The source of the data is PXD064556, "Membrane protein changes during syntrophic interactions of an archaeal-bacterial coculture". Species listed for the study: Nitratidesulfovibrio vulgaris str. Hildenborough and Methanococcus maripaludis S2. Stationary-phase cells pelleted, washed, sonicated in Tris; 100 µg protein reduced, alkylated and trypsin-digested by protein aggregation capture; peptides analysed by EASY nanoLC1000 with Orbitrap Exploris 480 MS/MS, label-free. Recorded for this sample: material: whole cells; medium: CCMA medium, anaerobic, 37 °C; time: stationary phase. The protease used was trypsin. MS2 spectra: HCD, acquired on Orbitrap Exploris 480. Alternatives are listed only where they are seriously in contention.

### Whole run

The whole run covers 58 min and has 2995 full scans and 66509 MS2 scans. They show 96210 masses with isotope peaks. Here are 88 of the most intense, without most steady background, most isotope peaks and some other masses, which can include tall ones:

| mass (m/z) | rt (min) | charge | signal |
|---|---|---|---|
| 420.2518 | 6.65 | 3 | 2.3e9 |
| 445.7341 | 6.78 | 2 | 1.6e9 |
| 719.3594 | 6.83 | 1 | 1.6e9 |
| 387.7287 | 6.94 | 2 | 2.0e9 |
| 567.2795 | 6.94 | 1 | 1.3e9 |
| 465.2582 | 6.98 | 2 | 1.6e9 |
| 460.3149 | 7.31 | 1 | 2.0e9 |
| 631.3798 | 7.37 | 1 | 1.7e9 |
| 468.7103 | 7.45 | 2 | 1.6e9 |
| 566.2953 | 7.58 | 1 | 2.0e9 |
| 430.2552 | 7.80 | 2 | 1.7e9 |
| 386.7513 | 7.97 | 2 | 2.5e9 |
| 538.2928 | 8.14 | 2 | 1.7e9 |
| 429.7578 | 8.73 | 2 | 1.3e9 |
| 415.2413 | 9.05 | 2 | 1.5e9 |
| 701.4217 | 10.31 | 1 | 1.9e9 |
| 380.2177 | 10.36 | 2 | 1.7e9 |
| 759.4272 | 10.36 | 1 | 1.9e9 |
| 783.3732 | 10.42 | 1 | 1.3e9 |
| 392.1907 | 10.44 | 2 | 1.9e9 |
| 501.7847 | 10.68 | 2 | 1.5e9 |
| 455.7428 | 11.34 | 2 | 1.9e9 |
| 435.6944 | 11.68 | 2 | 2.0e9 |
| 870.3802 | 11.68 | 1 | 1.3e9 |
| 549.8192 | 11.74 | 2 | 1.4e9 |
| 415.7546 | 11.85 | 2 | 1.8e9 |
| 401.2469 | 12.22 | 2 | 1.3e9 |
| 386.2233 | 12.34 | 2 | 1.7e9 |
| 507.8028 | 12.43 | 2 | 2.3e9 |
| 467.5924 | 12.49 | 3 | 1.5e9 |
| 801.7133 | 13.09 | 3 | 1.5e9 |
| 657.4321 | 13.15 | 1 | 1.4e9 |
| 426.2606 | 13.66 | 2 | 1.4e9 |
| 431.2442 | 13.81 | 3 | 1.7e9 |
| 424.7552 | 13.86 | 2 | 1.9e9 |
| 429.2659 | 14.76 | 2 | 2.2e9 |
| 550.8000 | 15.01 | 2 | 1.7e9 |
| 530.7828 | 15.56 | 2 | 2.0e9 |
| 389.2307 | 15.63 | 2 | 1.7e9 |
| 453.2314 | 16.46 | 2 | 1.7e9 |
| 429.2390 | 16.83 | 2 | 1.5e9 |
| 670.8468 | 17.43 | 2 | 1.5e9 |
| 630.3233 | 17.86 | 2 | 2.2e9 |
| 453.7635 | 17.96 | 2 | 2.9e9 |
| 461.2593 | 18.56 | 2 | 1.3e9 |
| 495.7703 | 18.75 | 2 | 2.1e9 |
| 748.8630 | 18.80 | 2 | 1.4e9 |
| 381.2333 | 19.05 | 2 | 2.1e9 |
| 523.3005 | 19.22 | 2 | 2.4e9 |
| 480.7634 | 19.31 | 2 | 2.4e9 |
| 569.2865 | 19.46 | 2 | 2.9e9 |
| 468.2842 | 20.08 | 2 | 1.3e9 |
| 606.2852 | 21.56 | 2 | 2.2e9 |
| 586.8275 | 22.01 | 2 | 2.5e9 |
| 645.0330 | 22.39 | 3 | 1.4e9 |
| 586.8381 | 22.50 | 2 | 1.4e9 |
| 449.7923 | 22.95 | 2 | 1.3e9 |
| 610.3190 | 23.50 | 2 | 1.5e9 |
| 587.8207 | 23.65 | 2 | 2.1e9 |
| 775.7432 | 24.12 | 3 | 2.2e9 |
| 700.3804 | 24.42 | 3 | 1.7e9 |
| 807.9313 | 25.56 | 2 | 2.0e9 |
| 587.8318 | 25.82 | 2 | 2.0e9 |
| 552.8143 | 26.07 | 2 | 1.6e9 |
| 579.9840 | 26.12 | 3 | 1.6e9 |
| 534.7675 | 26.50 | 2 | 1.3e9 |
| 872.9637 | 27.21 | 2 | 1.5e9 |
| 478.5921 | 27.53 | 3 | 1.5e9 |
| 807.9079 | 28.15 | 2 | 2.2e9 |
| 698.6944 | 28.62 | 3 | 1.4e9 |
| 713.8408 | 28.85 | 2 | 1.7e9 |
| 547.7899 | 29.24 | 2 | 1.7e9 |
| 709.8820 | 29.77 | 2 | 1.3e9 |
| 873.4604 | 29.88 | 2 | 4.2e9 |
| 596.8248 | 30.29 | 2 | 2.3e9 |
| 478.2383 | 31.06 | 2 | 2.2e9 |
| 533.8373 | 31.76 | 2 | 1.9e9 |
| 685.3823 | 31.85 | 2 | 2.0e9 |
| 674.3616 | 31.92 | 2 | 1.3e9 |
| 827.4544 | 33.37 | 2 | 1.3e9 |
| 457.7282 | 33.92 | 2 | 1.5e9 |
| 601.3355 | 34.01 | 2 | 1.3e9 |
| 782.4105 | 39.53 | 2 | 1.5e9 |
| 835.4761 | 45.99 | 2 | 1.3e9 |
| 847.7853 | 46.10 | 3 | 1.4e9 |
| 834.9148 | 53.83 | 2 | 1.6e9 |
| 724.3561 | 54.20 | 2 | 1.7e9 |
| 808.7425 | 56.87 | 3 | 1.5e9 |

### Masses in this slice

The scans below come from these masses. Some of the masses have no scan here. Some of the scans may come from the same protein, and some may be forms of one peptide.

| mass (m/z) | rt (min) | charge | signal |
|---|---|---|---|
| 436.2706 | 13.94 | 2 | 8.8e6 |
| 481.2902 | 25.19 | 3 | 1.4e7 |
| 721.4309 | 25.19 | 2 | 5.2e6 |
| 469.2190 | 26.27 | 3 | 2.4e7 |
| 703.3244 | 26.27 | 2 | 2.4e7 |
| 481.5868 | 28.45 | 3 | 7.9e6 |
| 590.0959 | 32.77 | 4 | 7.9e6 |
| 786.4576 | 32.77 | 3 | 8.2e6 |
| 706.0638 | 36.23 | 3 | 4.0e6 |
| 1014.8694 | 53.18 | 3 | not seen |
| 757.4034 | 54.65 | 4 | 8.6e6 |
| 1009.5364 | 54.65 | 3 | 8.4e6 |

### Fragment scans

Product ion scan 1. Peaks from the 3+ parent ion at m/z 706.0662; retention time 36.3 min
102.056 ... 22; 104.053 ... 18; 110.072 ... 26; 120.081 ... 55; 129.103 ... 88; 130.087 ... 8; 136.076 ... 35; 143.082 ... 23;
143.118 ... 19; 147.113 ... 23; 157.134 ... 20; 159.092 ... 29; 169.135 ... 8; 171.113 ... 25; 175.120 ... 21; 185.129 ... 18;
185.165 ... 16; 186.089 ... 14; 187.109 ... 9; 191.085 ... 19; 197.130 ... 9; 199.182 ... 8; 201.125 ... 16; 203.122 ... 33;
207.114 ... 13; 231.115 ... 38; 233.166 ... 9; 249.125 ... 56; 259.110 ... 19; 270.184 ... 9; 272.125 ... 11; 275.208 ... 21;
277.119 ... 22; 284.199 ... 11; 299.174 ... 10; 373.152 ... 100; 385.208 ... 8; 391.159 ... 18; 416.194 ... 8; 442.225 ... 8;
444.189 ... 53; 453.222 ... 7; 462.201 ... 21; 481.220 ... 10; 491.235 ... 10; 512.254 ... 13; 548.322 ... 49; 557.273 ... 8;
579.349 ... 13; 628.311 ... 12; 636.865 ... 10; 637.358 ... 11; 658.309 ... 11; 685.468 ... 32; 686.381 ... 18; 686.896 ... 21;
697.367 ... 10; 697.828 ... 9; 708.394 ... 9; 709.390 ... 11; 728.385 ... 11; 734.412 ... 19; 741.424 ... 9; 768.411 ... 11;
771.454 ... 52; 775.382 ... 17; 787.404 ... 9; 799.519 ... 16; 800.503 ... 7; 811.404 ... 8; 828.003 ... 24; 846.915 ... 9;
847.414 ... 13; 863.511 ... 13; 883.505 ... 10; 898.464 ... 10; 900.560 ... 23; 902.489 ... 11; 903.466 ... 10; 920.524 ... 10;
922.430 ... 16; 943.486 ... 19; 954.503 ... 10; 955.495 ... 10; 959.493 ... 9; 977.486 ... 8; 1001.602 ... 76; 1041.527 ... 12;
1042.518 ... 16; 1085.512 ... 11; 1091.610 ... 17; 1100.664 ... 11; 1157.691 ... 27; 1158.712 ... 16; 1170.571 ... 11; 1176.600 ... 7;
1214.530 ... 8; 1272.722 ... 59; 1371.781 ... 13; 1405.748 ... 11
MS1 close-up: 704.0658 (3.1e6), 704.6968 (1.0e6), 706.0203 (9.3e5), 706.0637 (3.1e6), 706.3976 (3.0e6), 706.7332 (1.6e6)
Sequence: EFNALGLVDGVTTNPSLIKK (prob. 99%)
Protein: Probable transaldolase (tal, Q6LXP1, Methanococcus maripaludis)
Annotated peaks: 102.06 (a1), 120.08 (immonium F), 129.10 (y1-H2O), 130.09 (y1-NH3), 143.12 (internal LG-CO), 147.11 (y1), 157.13 (internal AL-CO), 171.11 (internal LG), 185.13 (internal AL), 186.09 (internal NA), 201.13 (internal VT), 249.13 (a2), 259.11 (b2-H2O), 270.18 (internal GLV), 272.13 (internal VDG), 275.21 (y2), 277.12 (b2), 284.20 (internal LGL), 299.17 (internal NAL), 373.15 (b3-H2O), 385.21 (internal GLVD), 391.16 (b3), 444.19 (b4-H2O), 462.20 (b4), 557.27 (b5-H2O), 579.35 (y11^2), 636.87 (y12^2), 685.47 (y6), 734.41 (y14-NH3^2), 771.45 (y15^2), 799.52 (y7), 828.00 (y16^2), 863.51 (y17^2), 900.56 (y8), 920.52 (y18^2), 959.49 (b9), 1001.60 (y9), 1100.66 (y10), 1157.69 (y11), 1272.72 (y12), 1371.78 (y13)

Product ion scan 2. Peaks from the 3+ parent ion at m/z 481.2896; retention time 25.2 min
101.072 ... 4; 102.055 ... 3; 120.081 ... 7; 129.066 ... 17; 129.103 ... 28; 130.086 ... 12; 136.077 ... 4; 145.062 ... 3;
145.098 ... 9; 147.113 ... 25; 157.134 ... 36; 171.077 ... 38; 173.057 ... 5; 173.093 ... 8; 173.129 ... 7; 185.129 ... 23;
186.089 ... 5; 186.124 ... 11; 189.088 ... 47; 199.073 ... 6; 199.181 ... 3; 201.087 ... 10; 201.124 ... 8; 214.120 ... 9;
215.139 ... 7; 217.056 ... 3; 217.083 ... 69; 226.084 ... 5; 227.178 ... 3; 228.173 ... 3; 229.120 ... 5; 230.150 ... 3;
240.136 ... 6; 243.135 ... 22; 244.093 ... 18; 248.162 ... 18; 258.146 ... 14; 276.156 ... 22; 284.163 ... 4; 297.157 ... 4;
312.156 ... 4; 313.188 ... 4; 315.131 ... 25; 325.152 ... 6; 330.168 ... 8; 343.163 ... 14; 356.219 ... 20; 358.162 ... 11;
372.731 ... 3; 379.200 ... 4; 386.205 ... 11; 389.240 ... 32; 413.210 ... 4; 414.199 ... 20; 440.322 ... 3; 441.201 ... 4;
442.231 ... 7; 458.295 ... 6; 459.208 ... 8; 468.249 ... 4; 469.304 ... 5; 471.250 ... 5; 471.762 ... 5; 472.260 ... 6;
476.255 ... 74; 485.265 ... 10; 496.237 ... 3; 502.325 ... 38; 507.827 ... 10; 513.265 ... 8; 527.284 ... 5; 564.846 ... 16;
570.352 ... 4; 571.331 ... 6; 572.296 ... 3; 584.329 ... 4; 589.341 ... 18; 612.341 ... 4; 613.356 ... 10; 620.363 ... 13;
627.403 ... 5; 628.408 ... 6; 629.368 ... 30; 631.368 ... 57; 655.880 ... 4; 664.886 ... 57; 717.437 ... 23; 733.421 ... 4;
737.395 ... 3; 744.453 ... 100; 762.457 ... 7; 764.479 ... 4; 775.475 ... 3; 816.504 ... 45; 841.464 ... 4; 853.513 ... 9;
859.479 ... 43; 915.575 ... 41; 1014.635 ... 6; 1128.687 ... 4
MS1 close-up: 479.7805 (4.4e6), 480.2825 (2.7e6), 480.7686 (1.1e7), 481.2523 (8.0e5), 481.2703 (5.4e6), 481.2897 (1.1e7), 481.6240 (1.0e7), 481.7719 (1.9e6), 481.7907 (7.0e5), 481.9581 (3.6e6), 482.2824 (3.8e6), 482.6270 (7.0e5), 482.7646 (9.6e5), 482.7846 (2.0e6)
Sequence: LAENVVVKIPMTK (prob. 99%)
Protein: Probable transaldolase (tal, Q6LXP1, Methanococcus maripaludis)
Annotated peaks: 102.06 (immonium E), 129.10 (y1-H2O), 130.09 (y1-NH3), 147.11 (y1), 157.13 (a2), 185.13 (b2), 230.15 (y2-H2O), 248.16 (y2), 313.19 (internal NVV), 315.13 (internal AEN), 325.15 (internal ENV-H2O), 343.16 (internal ENV), 379.20 (y3), 414.20 (internal AENV), 440.32 (internal VVKI), 442.23 (internal ENVV), 458.30 (y8^2), 476.26 (y4), 507.83 (y9^2), 527.28 (b5), 564.85 (y10^2), 571.33 (y5-H2O), 589.34 (y5), 620.36 (y11-H2O^2), 629.37 (y11^2), 655.88 (y12-H2O^2), 664.89 (y12^2), 717.44 (y6), 816.50 (y7), 853.51 (b8), 915.58 (y8), 1014.64 (y9), 1128.69 (y10)
Apparently also in the isolation window: TDLEILEK (2+, m/z 480.77): 217.08 (b2), 276.16 (y2), 330.17 (b3), 389.24 (y3), 459.21 (b4), 502.33 (y4), 572.30 (b5), 631.37 (y5), 744.45 (y6), 859.48 (y7)

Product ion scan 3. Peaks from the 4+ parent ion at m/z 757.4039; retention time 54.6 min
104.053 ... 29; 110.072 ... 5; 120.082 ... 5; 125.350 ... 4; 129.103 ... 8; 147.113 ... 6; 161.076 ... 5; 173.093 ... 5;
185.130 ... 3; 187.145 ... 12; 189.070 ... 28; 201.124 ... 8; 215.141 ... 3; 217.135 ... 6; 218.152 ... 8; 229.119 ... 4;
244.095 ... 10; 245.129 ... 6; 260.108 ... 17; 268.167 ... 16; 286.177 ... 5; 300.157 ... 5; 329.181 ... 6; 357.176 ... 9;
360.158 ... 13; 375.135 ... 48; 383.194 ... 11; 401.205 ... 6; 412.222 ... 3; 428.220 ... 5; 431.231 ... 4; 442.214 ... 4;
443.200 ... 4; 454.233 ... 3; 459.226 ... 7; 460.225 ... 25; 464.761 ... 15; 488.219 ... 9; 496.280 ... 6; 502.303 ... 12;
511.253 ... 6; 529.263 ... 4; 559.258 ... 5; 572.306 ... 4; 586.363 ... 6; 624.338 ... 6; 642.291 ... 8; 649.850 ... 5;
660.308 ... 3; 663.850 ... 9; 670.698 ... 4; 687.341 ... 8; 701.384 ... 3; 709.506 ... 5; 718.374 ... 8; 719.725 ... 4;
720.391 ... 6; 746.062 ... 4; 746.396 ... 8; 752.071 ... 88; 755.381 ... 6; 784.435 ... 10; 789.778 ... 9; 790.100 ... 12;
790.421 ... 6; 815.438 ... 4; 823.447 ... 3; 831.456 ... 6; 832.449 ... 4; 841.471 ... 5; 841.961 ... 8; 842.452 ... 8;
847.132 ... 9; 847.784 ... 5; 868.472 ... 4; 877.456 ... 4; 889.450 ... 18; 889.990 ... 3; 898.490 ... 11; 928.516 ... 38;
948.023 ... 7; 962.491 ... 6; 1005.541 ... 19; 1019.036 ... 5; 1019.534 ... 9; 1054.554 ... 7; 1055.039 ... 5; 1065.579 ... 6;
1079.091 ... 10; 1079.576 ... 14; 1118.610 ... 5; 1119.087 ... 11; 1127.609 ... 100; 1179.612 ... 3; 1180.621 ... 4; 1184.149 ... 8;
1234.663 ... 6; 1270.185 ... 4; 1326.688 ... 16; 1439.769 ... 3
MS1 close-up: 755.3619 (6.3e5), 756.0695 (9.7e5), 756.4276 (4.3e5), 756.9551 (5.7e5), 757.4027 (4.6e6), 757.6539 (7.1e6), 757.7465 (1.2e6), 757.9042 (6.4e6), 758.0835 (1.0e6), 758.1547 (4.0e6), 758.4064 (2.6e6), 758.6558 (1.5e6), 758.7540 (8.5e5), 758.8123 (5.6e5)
Sequence: MGADIATIPFDVLDKLFNHPLTDNGIAK (prob. 50%); or MGADIATIPFDVIDKLFNHPLTDNGIAK (prob. 50%)
I/L variants: identical fragment masses.
Protein: Probable transaldolase (tal, Q6LXP1, Methanococcus maripaludis)
Annotated peaks under the best match: 104.05 (immonium M), 110.07 (immonium H), 120.08 (immonium F), 129.10 (y1-H2O), 147.11 (y1), 161.08 (a2), 173.09 (internal AT), 185.13 (internal IA), 187.15 (internal TI-CO), 189.07 (b2), 201.12 (y2-NH3), 215.14 (internal TI), 217.14 (internal PF-CO), 218.15 (y2), 229.12 (internal DI), 244.10 (internal GAD), 245.13 (internal PF), 260.11 (b3), 268.17 (internal IAT-H2O), 286.18 (internal IAT), 300.16 (y6-H2O^2), 357.18 (internal GADI), 360.16 (internal PFD), 375.14 (b4), 401.21 (internal DIAT), 459.23 (internal PFDV), 460.23 (a5), 464.76 (y9^2), 488.22 (b5), 502.30 (y5), 559.26 (b6), 642.29 (b7-H2O), 660.31 (b7), 663.85 (y12^2), 670.70 (y18^3), 687.34 (internal PFDVLD), 718.37 (y7), 719.73 (y19^3), 720.39 (y13^2), 752.07 (y20^3), 755.38 (b8-H2O), 784.44 (y14^2), 789.78 (y21^3), 823.45 (y22^3), 831.46 (y8), 841.96 (y15^2), 842.45 (b16-NH3^2), 847.13 (y23^3), 889.99 (y16-NH3^2), 898.49 (y16^2), 928.52 (y9), 948.02 (y17^2), 1005.54 (y18^2), 1065.58 (y10), 1079.09 (y19^2), 1118.61 (y20-H2O^2), 1119.09 (y20-NH3^2), 1127.61 (y20^2), 1179.61 (y11), 1180.62 (y11 iso1), 1184.15 (y21^2), 1234.66 (y22^2), 1270.19 (y23^2), 1326.69 (y12), 1439.77 (y13)
Apparently also in the isolation window: KAAVILISDGEANVGMDPVTAAK (3+, m/z 757.41): 586.36 (y6), 701.38 (y7), 709.51 (b7), 889.45 (y9)

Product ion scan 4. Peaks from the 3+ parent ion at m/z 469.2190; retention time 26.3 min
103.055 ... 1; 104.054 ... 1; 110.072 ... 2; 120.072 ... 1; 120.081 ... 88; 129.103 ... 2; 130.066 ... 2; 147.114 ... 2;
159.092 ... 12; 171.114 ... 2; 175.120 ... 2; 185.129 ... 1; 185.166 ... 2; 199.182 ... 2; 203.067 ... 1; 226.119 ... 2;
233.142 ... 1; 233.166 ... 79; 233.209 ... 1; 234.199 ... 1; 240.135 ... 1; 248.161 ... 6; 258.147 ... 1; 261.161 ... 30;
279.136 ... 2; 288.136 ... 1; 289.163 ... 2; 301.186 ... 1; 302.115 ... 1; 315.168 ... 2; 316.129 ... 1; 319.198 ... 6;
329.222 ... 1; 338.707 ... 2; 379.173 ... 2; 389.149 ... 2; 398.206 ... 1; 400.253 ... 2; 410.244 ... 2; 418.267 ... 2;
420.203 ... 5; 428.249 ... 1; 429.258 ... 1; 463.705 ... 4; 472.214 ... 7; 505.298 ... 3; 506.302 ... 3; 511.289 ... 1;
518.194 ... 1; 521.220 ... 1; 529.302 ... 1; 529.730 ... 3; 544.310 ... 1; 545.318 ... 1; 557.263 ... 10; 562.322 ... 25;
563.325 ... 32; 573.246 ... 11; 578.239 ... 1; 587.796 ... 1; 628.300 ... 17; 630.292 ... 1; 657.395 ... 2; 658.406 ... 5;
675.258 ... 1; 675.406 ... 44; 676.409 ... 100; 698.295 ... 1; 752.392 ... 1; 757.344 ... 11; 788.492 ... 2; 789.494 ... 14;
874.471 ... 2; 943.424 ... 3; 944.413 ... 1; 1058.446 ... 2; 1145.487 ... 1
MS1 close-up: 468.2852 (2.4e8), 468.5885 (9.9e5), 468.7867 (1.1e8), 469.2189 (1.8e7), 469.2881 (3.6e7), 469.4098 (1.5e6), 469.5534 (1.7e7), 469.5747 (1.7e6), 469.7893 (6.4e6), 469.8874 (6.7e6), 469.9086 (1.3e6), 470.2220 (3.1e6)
Sequence: FLSDWEAHMNR (prob. 99%)
Protein: Probable transaldolase (tal, Q6LXP1, Methanococcus maripaludis)
Annotated peaks: 104.05 (immonium M), 110.07 (immonium H), 120.08 (immonium F), 159.09 (immonium W), 175.12 (y1), 203.07 (internal SD), 233.17 (a2), 261.16 (b2), 279.14 (y4^2), 288.14 (internal WE-CO), 289.16 (y2), 302.12 (internal DW), 316.13 (internal WE), 379.17 (y6^2), 389.15 (internal SDW), 420.20 (y3), 463.71 (y7-NH3^2), 472.21 (y7^2), 518.19 (internal SDWE), 521.22 (y8-NH3^2), 529.73 (y8^2), 557.26 (y4), 573.25 (y9^2), 628.30 (y5), 757.34 (y6), 943.42 (y7), 1058.45 (y8), 1145.49 (y9)
Apparently also in the isolation window: FLLGSVATK (2+, m/z 468.28): 147.11 (y1), 248.16 (y2), 319.20 (y3), 418.27 (y4), 505.30 (y5), 562.32 (y6), 675.41 (y7), 788.49 (y8)

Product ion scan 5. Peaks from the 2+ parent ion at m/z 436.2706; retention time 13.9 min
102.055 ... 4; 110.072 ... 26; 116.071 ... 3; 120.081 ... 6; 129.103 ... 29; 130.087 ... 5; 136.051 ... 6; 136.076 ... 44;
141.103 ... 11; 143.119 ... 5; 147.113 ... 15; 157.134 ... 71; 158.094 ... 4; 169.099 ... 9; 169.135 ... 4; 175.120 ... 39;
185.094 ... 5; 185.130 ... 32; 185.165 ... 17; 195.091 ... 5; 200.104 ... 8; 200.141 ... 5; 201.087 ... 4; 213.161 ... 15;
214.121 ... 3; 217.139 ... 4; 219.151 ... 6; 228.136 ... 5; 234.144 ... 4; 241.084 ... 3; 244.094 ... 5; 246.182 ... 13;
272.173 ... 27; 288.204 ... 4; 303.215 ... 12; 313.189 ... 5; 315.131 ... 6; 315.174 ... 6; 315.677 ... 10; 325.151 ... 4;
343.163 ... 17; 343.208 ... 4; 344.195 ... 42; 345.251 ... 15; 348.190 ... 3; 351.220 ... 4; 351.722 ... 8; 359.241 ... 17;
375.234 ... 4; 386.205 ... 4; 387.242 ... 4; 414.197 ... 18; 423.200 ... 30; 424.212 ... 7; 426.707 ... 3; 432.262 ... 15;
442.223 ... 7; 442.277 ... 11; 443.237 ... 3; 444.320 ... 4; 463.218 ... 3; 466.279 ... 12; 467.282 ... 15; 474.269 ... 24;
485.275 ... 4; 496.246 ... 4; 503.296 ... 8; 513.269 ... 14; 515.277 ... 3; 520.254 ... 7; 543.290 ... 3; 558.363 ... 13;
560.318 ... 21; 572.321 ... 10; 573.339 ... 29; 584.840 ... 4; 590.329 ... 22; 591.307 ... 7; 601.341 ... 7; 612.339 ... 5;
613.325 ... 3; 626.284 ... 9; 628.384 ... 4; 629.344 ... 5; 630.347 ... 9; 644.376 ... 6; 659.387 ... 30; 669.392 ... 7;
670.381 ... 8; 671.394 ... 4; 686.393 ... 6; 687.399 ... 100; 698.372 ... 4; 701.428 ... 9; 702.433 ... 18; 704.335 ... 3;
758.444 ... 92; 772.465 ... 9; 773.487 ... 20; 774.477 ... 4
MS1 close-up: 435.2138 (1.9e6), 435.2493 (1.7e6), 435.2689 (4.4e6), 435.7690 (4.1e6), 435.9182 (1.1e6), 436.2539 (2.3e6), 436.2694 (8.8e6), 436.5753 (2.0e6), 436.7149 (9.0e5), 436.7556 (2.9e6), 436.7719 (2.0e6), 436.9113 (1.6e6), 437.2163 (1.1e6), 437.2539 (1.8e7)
Against scan 2, this peptide measures about 570.32 Da lighter. Shared peaks include scan 2's b2 and y1. Shifted by that mass: scan 2's y7 to 246.18 (y2 here), y8 to 345.25 (y3 here), y9 to 444.32 (y4 here), y10 to 558.36 (y5 here).
Sequence: LAENVVVK (prob. 99%)
Protein: Probable transaldolase (tal, Q6LXP1, Methanococcus maripaludis)
Annotated peaks: 102.06 (immonium E), 129.10 (y1-H2O), 130.09 (y1-NH3), 147.11 (y1), 157.13 (a2), 185.13 (b2), 246.18 (y2), 313.19 (internal NVV), 315.13 (internal AEN), 325.15 (internal ENV-H2O), 343.16 (internal ENV), 345.25 (y3), 414.20 (internal AENV), 444.32 (y4), 558.36 (y5), 669.39 (y6-H2O), 670.38 (y6-NH3), 758.44 (y7)

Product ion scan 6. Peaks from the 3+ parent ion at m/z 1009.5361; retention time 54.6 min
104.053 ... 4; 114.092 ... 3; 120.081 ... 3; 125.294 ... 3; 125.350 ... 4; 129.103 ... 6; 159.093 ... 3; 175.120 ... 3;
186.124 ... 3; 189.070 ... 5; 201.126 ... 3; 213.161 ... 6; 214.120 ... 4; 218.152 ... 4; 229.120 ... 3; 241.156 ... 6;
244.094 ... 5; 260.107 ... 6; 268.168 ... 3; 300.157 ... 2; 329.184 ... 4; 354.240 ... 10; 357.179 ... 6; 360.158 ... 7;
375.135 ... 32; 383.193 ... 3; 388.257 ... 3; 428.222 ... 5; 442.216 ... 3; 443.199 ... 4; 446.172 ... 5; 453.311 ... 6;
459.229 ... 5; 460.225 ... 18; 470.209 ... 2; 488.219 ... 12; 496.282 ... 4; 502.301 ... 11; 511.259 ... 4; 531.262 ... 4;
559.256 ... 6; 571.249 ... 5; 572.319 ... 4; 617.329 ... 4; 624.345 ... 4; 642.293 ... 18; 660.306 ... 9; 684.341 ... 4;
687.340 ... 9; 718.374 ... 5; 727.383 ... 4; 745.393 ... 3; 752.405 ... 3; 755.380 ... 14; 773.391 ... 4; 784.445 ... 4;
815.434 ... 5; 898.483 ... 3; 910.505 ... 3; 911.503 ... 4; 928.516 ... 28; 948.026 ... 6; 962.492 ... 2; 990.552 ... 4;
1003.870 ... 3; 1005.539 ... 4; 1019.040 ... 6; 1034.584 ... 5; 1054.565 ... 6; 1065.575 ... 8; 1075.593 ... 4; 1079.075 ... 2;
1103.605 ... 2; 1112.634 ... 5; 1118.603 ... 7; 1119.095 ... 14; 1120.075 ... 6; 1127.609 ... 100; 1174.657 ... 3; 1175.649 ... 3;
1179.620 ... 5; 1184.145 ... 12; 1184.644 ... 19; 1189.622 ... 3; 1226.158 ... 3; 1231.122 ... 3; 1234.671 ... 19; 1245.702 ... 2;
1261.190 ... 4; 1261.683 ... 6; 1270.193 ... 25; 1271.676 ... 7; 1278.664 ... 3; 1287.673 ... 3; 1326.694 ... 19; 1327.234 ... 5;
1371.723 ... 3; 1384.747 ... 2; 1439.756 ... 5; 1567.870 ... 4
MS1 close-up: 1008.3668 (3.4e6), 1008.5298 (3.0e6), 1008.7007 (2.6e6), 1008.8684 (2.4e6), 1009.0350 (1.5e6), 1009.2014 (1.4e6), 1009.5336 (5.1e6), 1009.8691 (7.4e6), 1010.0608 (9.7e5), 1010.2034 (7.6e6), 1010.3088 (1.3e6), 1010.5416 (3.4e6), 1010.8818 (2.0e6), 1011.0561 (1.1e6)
Sequence: MGADIATIPFDVLDKLFNHPLTDNGIAK (prob. 50%); or MGADIATIPFDVIDKLFNHPLTDNGIAK (prob. 50%)
I/L variants: identical fragment masses.
Protein: Probable transaldolase (tal, Q6LXP1, Methanococcus maripaludis)
Annotated peaks under the best match: 104.05 (immonium M), 120.08 (immonium F), 129.10 (y1-H2O), 189.07 (b2), 201.13 (y2-NH3), 213.16 (internal VL), 218.15 (y2), 229.12 (internal DI), 244.09 (internal GAD), 260.11 (b3), 300.16 (internal ADI), 357.18 (internal GADI), 360.16 (internal PFD), 375.14 (b4), 388.26 (y4), 459.23 (internal PFDV), 460.23 (a5), 470.21 (b5-H2O), 488.22 (b5), 502.30 (y5), 531.26 (a6), 559.26 (b6), 617.33 (y6), 642.29 (b7-H2O), 660.31 (b7), 687.34 (internal PFDVLD), 718.37 (y7), 745.39 (a8), 755.38 (b8-H2O), 773.39 (b8), 784.45 (y14^2), 910.51 (y9-H2O), 911.50 (y9-H2O iso1), 928.52 (y9), 948.03 (y17^2), 1005.54 (y18^2), 1065.58 (y10), 1079.08 (y19^2), 1118.60 (y20-H2O^2), 1119.10 (y20-NH3^2), 1127.61 (y20^2), 1179.62 (y11), 1184.15 (y21^2), 1184.64 (y21^2 iso1), 1226.16 (y22-NH3^2), 1234.67 (y22^2), 1261.19 (y23-H2O^2), 1261.68 (y23-NH3^2), 1270.19 (y23^2), 1326.69 (y12), 1567.87 (y14)

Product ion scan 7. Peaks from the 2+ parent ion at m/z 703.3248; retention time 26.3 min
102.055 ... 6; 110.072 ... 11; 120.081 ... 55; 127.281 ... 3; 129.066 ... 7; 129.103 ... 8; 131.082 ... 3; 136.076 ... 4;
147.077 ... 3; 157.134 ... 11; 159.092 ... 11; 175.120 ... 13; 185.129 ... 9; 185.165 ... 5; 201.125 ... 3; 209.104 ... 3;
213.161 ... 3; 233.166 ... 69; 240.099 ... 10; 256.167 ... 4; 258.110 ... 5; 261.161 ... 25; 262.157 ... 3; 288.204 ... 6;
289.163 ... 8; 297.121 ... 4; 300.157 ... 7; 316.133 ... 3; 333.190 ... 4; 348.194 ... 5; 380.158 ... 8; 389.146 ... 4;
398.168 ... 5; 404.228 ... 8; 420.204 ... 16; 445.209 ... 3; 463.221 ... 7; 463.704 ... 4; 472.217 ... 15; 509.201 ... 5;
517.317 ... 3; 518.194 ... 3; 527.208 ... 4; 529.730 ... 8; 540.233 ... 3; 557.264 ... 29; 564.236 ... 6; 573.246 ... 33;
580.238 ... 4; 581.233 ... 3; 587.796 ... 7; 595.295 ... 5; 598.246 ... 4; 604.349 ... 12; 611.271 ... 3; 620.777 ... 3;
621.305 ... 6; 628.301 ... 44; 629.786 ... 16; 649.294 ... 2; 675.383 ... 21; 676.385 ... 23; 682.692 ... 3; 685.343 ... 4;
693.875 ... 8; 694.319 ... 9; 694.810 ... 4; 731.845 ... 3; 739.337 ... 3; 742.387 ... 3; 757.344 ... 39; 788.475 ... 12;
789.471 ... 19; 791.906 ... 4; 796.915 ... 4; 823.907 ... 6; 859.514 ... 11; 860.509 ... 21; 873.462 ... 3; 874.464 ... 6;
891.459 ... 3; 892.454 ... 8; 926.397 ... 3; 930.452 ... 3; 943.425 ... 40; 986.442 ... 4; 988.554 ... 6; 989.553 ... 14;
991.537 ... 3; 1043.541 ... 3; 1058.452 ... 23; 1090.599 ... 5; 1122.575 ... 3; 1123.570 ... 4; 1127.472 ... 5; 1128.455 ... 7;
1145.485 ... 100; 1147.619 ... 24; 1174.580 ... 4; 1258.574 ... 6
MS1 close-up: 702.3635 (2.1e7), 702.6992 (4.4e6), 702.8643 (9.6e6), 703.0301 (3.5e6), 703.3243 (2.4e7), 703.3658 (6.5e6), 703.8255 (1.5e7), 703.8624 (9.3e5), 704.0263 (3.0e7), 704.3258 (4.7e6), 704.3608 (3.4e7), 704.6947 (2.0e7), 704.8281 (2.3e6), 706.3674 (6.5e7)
The same neutral mass as scan 4, at another charge and at about the same time. Shared peaks include that scan's y5, y6, y7, y7^2, y8, y8^2, y9 and y9^2.
Sequence: FLSDWEAHMNR (prob. 99%)
Protein: Probable transaldolase (tal, Q6LXP1, Methanococcus maripaludis)
Annotated peaks: 102.06 (immonium E), 110.07 (immonium H), 120.08 (immonium F), 159.09 (immonium W), 175.12 (y1), 201.13 (internal LS), 209.10 (internal AH), 233.17 (a2), 261.16 (b2), 289.16 (y2), 316.13 (internal WE), 348.19 (b3), 389.15 (internal SDW), 420.20 (y3), 445.21 (b4-H2O), 463.22 (b4), 463.70 (y7-NH3^2), 472.22 (y7^2), 518.19 (internal SDWE), 529.73 (y8^2), 540.23 (y4-NH3), 557.26 (y4), 564.24 (y9-H2O^2), 573.25 (y9^2), 611.27 (y5-NH3), 620.78 (y10-H2O^2), 628.30 (y5), 629.79 (y10^2), 694.32 (p-H2O^2), 694.81 (p-NH3^2), 739.34 (y6-H2O), 757.34 (y6), 926.40 (y7-NH3), 943.43 (y7), 986.44 (b8), 1058.45 (y8), 1127.47 (y9-H2O), 1128.46 (y9-NH3), 1145.49 (y9), 1258.57 (y10)

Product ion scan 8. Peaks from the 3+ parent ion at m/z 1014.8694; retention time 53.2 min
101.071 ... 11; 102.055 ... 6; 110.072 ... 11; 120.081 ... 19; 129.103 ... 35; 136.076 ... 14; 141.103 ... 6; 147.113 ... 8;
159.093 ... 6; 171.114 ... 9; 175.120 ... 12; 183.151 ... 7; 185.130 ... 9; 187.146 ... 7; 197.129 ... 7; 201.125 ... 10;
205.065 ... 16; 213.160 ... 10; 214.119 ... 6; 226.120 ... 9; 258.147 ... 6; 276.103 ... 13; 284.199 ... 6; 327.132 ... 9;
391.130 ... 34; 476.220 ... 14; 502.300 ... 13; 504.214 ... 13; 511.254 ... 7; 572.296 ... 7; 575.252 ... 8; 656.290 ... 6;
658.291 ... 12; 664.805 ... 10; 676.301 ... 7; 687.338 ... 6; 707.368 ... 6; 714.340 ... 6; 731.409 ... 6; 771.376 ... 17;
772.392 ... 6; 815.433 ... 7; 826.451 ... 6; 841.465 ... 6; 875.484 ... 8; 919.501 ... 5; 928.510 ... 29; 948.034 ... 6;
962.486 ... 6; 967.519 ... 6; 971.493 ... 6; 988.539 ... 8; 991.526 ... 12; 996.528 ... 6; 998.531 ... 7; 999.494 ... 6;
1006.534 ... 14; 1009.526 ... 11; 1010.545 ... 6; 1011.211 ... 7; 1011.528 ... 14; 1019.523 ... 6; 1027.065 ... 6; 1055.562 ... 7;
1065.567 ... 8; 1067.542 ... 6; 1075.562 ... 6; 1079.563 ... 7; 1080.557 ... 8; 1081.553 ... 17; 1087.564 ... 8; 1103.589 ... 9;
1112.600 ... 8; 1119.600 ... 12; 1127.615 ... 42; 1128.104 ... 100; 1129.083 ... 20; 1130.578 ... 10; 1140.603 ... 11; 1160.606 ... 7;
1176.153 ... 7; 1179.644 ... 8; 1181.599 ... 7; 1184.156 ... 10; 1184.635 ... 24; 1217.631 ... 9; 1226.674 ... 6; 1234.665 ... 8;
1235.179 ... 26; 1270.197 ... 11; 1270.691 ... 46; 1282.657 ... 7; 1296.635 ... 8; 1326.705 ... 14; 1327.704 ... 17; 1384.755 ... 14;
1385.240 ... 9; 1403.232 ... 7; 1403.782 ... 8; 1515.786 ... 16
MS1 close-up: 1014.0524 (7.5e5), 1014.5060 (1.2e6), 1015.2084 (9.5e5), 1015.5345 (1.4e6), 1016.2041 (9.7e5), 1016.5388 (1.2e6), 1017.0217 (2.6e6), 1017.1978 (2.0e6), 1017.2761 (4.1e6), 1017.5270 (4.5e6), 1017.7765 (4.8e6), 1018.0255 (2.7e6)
Sequence: M[Oxidation]GADIATIPFDVLDKLFNHPLTDNGIAK (prob. 45%); or M[Oxidation]GADIATIPFDVIDKLFNHPLTDNGIAK (prob. 45%)
I/L variants: identical fragment masses.
Protein: Probable transaldolase (tal, Q6LXP1, Methanococcus maripaludis)
Annotated peaks under the best match: 110.07 (immonium H), 120.08 (immonium F), 129.10 (y1-H2O), 147.11 (y1), 201.13 (y2-NH3), 205.07 (b2), 276.10 (b3), 327.13 (b4-CH4SO), 391.13 (b4), 476.22 (a5), 502.30 (y5), 504.21 (b5), 511.25 (b6-CH4SO), 575.25 (b6), 658.29 (b7-H2O), 676.30 (b7), 687.34 (internal PFDVLD), 771.38 (b8-H2O), 928.51 (y9), 948.03 (y17^2), 996.53 (y18-H2O^2), 1065.57 (y10), 1127.62 (y20^2), 1184.16 (y21^2), 1234.67 (y22^2), 1270.20 (y23^2), 1326.71 (y12), 1327.70 (y12 iso1)

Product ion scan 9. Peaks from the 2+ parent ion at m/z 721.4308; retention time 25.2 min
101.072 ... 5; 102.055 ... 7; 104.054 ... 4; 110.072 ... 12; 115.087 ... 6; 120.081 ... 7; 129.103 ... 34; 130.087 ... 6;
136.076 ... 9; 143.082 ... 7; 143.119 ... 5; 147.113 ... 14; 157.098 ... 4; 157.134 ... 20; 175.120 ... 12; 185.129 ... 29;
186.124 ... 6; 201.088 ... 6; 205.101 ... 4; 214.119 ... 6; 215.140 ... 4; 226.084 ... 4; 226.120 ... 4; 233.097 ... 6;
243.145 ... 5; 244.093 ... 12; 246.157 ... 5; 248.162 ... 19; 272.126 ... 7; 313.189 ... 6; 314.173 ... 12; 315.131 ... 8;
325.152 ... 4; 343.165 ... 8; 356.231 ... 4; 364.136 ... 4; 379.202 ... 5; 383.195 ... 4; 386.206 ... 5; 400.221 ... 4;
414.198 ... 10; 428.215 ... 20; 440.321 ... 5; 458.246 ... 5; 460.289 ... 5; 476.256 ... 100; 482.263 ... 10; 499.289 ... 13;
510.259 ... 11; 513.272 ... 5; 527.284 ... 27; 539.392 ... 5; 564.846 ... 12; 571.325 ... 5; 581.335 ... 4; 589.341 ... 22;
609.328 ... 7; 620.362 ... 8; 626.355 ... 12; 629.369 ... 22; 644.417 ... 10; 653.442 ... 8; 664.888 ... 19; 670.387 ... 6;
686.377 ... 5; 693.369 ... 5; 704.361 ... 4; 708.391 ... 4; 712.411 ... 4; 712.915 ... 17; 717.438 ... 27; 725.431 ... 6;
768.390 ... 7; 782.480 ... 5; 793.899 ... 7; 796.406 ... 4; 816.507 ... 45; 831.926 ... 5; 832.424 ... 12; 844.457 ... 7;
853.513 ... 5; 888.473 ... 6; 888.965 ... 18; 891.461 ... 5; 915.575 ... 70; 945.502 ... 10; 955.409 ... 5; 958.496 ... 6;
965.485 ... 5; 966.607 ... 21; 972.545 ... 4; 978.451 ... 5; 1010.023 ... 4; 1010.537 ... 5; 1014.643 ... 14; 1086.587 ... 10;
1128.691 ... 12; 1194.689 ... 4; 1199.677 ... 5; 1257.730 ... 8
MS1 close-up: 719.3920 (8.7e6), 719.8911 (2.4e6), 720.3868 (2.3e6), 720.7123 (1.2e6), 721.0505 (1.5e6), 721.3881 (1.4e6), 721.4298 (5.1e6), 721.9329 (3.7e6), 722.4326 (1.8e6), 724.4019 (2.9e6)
The same neutral mass as scan 2, in a different charge state and at about the same time. Recurring here: scan 2's y6, y7, y8, y9, y10, y10^2, y11^2 and y12^2.
Sequence: LAENVVVKIPMTK (prob. 99%)
Protein: Probable transaldolase (tal, Q6LXP1, Methanococcus maripaludis)
Annotated peaks: 102.06 (immonium E), 104.05 (immonium M), 129.10 (y1-H2O), 130.09 (y1-NH3), 147.11 (y1), 157.13 (a2), 185.13 (b2), 186.12 (internal NV-CO), 201.09 (internal AE), 205.10 (internal MT-CO), 214.12 (internal NV), 226.08 (internal EN-H2O), 233.10 (internal MT), 244.09 (internal EN), 248.16 (y2), 313.19 (internal NVV), 314.17 (b3), 315.13 (internal AEN), 325.15 (internal ENV-H2O), 343.17 (internal ENV), 379.20 (y3), 400.22 (a4), 414.20 (internal AENV), 428.22 (b4), 458.25 (y4-H2O), 476.26 (y4), 499.29 (a5), 510.26 (b5-NH3), 527.28 (b5), 564.85 (y10^2), 571.33 (y5-H2O), 589.34 (y5), 609.33 (b6-NH3), 620.36 (y11-H2O^2), 626.36 (b6), 629.37 (y11^2), 664.89 (y12^2), 708.39 (b7-NH3), 712.92 (p-NH3^2), 717.44 (y6), 725.43 (b7), 816.51 (y7), 853.51 (b8), 915.58 (y8), 966.61 (b9), 1014.64 (y9), 1128.69 (y10), 1194.69 (b11), 1257.73 (y11)

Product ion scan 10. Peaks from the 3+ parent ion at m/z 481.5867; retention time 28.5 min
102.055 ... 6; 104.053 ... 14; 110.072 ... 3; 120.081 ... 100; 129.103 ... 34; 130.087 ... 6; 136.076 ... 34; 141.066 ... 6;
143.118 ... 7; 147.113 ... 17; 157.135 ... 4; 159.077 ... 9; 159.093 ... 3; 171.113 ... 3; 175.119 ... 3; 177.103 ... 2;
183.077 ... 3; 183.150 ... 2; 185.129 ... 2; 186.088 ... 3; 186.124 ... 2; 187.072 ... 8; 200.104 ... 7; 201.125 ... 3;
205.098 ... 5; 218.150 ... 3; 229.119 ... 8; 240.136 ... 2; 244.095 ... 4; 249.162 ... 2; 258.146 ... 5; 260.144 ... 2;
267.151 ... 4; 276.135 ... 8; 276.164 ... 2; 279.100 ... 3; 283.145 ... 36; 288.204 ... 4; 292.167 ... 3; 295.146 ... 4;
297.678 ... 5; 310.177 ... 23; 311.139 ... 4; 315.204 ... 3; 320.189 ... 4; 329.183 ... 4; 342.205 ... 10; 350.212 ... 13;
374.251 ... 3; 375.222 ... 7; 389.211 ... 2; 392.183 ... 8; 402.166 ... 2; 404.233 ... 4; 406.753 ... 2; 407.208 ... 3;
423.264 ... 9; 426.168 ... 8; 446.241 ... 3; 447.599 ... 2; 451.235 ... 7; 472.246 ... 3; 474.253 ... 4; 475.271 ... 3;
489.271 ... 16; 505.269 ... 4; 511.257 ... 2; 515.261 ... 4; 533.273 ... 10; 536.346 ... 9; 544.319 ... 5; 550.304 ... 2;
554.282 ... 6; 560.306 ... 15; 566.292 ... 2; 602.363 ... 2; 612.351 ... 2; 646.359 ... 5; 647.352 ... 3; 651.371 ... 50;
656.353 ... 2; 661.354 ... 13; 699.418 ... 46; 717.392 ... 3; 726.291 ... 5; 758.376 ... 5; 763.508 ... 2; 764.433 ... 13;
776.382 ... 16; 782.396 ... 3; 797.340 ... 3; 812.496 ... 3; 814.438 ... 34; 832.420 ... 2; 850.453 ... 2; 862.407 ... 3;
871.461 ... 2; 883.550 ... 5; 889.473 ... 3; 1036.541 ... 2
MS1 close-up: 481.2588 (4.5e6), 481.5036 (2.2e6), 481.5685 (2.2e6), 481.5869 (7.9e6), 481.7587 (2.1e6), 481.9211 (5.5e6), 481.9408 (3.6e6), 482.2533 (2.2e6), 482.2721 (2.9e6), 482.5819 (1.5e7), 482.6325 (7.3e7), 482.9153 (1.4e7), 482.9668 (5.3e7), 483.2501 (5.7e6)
Sequence: MKFFLDTANVEK (prob. 99%)
Protein: Probable transaldolase (tal, Q6LXP1, Methanococcus maripaludis)
Annotated peaks: 102.06 (immonium E), 104.05 (immonium M), 120.08 (immonium F), 129.10 (y1-H2O), 130.09 (y1-NH3), 147.11 (y1), 258.15 (y2-H2O), 260.14 (b2), 375.22 (y3), 402.17 (internal DTAN), 407.21 (b3), 472.25 (y4-NH3), 489.27 (y4), 554.28 (b4), 560.31 (y5), 647.35 (y11-H2O^2), 656.35 (y11^2), 661.35 (y6), 758.38 (y7-H2O), 776.38 (y7), 782.40 (b6), 871.46 (y8-H2O), 889.47 (y8), 1036.54 (y9)
Apparently also in the isolation window: FYDIIYK (2+, m/z 481.26): 310.18 (y2), 311.14 (b2), 423.26 (y3), 426.17 (b3), 536.35 (y4), 651.37 (y5), 814.44 (y6)

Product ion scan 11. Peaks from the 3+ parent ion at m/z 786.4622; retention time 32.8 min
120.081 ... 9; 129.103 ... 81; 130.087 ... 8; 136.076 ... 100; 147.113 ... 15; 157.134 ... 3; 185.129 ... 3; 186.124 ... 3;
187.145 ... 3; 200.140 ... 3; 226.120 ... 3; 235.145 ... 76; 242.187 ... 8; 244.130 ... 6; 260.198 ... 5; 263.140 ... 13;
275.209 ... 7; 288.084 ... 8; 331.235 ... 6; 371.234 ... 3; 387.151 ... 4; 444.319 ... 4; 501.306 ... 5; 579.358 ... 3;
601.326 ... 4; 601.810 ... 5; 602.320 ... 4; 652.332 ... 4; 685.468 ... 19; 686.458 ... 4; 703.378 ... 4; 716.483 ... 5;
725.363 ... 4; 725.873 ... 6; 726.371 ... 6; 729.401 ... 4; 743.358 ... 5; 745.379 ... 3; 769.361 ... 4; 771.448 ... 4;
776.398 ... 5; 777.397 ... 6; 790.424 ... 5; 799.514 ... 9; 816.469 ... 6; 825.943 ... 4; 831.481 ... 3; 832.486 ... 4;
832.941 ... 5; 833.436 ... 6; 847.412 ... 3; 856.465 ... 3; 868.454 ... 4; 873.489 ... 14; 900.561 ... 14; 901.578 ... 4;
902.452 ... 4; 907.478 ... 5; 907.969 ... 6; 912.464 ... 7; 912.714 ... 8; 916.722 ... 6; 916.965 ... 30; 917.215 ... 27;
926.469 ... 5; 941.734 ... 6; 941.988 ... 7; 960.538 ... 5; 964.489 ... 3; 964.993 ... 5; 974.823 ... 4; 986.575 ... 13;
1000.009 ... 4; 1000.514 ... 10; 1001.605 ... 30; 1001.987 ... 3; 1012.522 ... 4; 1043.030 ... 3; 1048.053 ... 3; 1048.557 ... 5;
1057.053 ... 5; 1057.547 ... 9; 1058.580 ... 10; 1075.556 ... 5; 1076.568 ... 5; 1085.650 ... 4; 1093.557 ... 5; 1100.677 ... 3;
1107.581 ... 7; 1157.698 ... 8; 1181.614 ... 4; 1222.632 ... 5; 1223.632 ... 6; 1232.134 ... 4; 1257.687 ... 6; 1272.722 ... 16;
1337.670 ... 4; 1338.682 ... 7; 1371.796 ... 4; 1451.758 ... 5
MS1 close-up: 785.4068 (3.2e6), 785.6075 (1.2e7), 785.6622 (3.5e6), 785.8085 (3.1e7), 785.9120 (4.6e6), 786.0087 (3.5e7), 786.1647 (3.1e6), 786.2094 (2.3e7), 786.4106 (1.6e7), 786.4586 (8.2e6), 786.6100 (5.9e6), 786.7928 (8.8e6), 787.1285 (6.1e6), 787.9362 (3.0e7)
Relative to scan 1, this peptide measures about 241.19 Da heavier. Recurring here: that scan's y8, y9, y10, y11, y11^2, y12, y13 and y15^2. Moved by the same mass: scan 1's b4 to 703.38 (b6 here).
Sequence: IKEFNALGLVDGVTTNPSLIKK (prob. 99%)
Protein: Probable transaldolase (tal, Q6LXP1, Methanococcus maripaludis)
Annotated peaks: 120.08 (immonium F), 129.10 (y1-H2O), 130.09 (y1-NH3), 147.11 (y1), 242.19 (b2), 275.21 (y2), 371.23 (b3), 501.31 (y9^2), 579.36 (y11^2), 685.47 (y6), 703.38 (b6), 729.40 (b14^2), 771.45 (y15^2), 799.51 (y7), 816.47 (b7), 856.47 (b8-NH3), 873.49 (b8), 900.56 (y8), 986.58 (b9), 1001.61 (y9), 1058.58 (y20^2), 1085.65 (b10), 1100.68 (y10), 1157.70 (y11), 1257.69 (b12), 1272.72 (y12), 1371.80 (y13)

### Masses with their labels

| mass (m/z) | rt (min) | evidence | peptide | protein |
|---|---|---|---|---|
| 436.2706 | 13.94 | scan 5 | LAENVVVK | tal |
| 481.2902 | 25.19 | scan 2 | LAENVVVKIPMTK | tal |
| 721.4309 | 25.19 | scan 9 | LAENVVVKIPMTK | tal |
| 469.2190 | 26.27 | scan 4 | FLSDWEAHMNR | tal |
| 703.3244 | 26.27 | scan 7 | FLSDWEAHMNR | tal |
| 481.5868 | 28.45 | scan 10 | MKFFLDTANVEK | tal |
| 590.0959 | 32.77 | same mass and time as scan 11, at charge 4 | IKEFNALGLVDGVTTNPSLIKK | tal |
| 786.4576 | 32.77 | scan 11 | IKEFNALGLVDGVTTNPSLIKK | tal |
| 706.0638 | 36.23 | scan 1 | EFNALGLVDGVTTNPSLIKK | tal |
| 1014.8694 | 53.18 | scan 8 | M[Oxidation]GADIATIPFDVLDKLFNHPLTDNGIAK (I or L uncertain) | tal |
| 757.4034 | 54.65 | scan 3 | MGADIATIPFDVLDKLFNHPLTDNGIAK (I or L uncertain) | tal |
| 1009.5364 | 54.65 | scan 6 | MGADIATIPFDVLDKLFNHPLTDNGIAK (I or L uncertain) | tal |

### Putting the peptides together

- Scans 1, 2, 3, 4, 5, 6, 7, 8, 9, 10 and 11: 7 peptides of Probable transaldolase (tal, Q6LXP1, Methanococcus maripaludis). These scans cover residues 1-34, 76-88 and 177-215 of its 215 residues.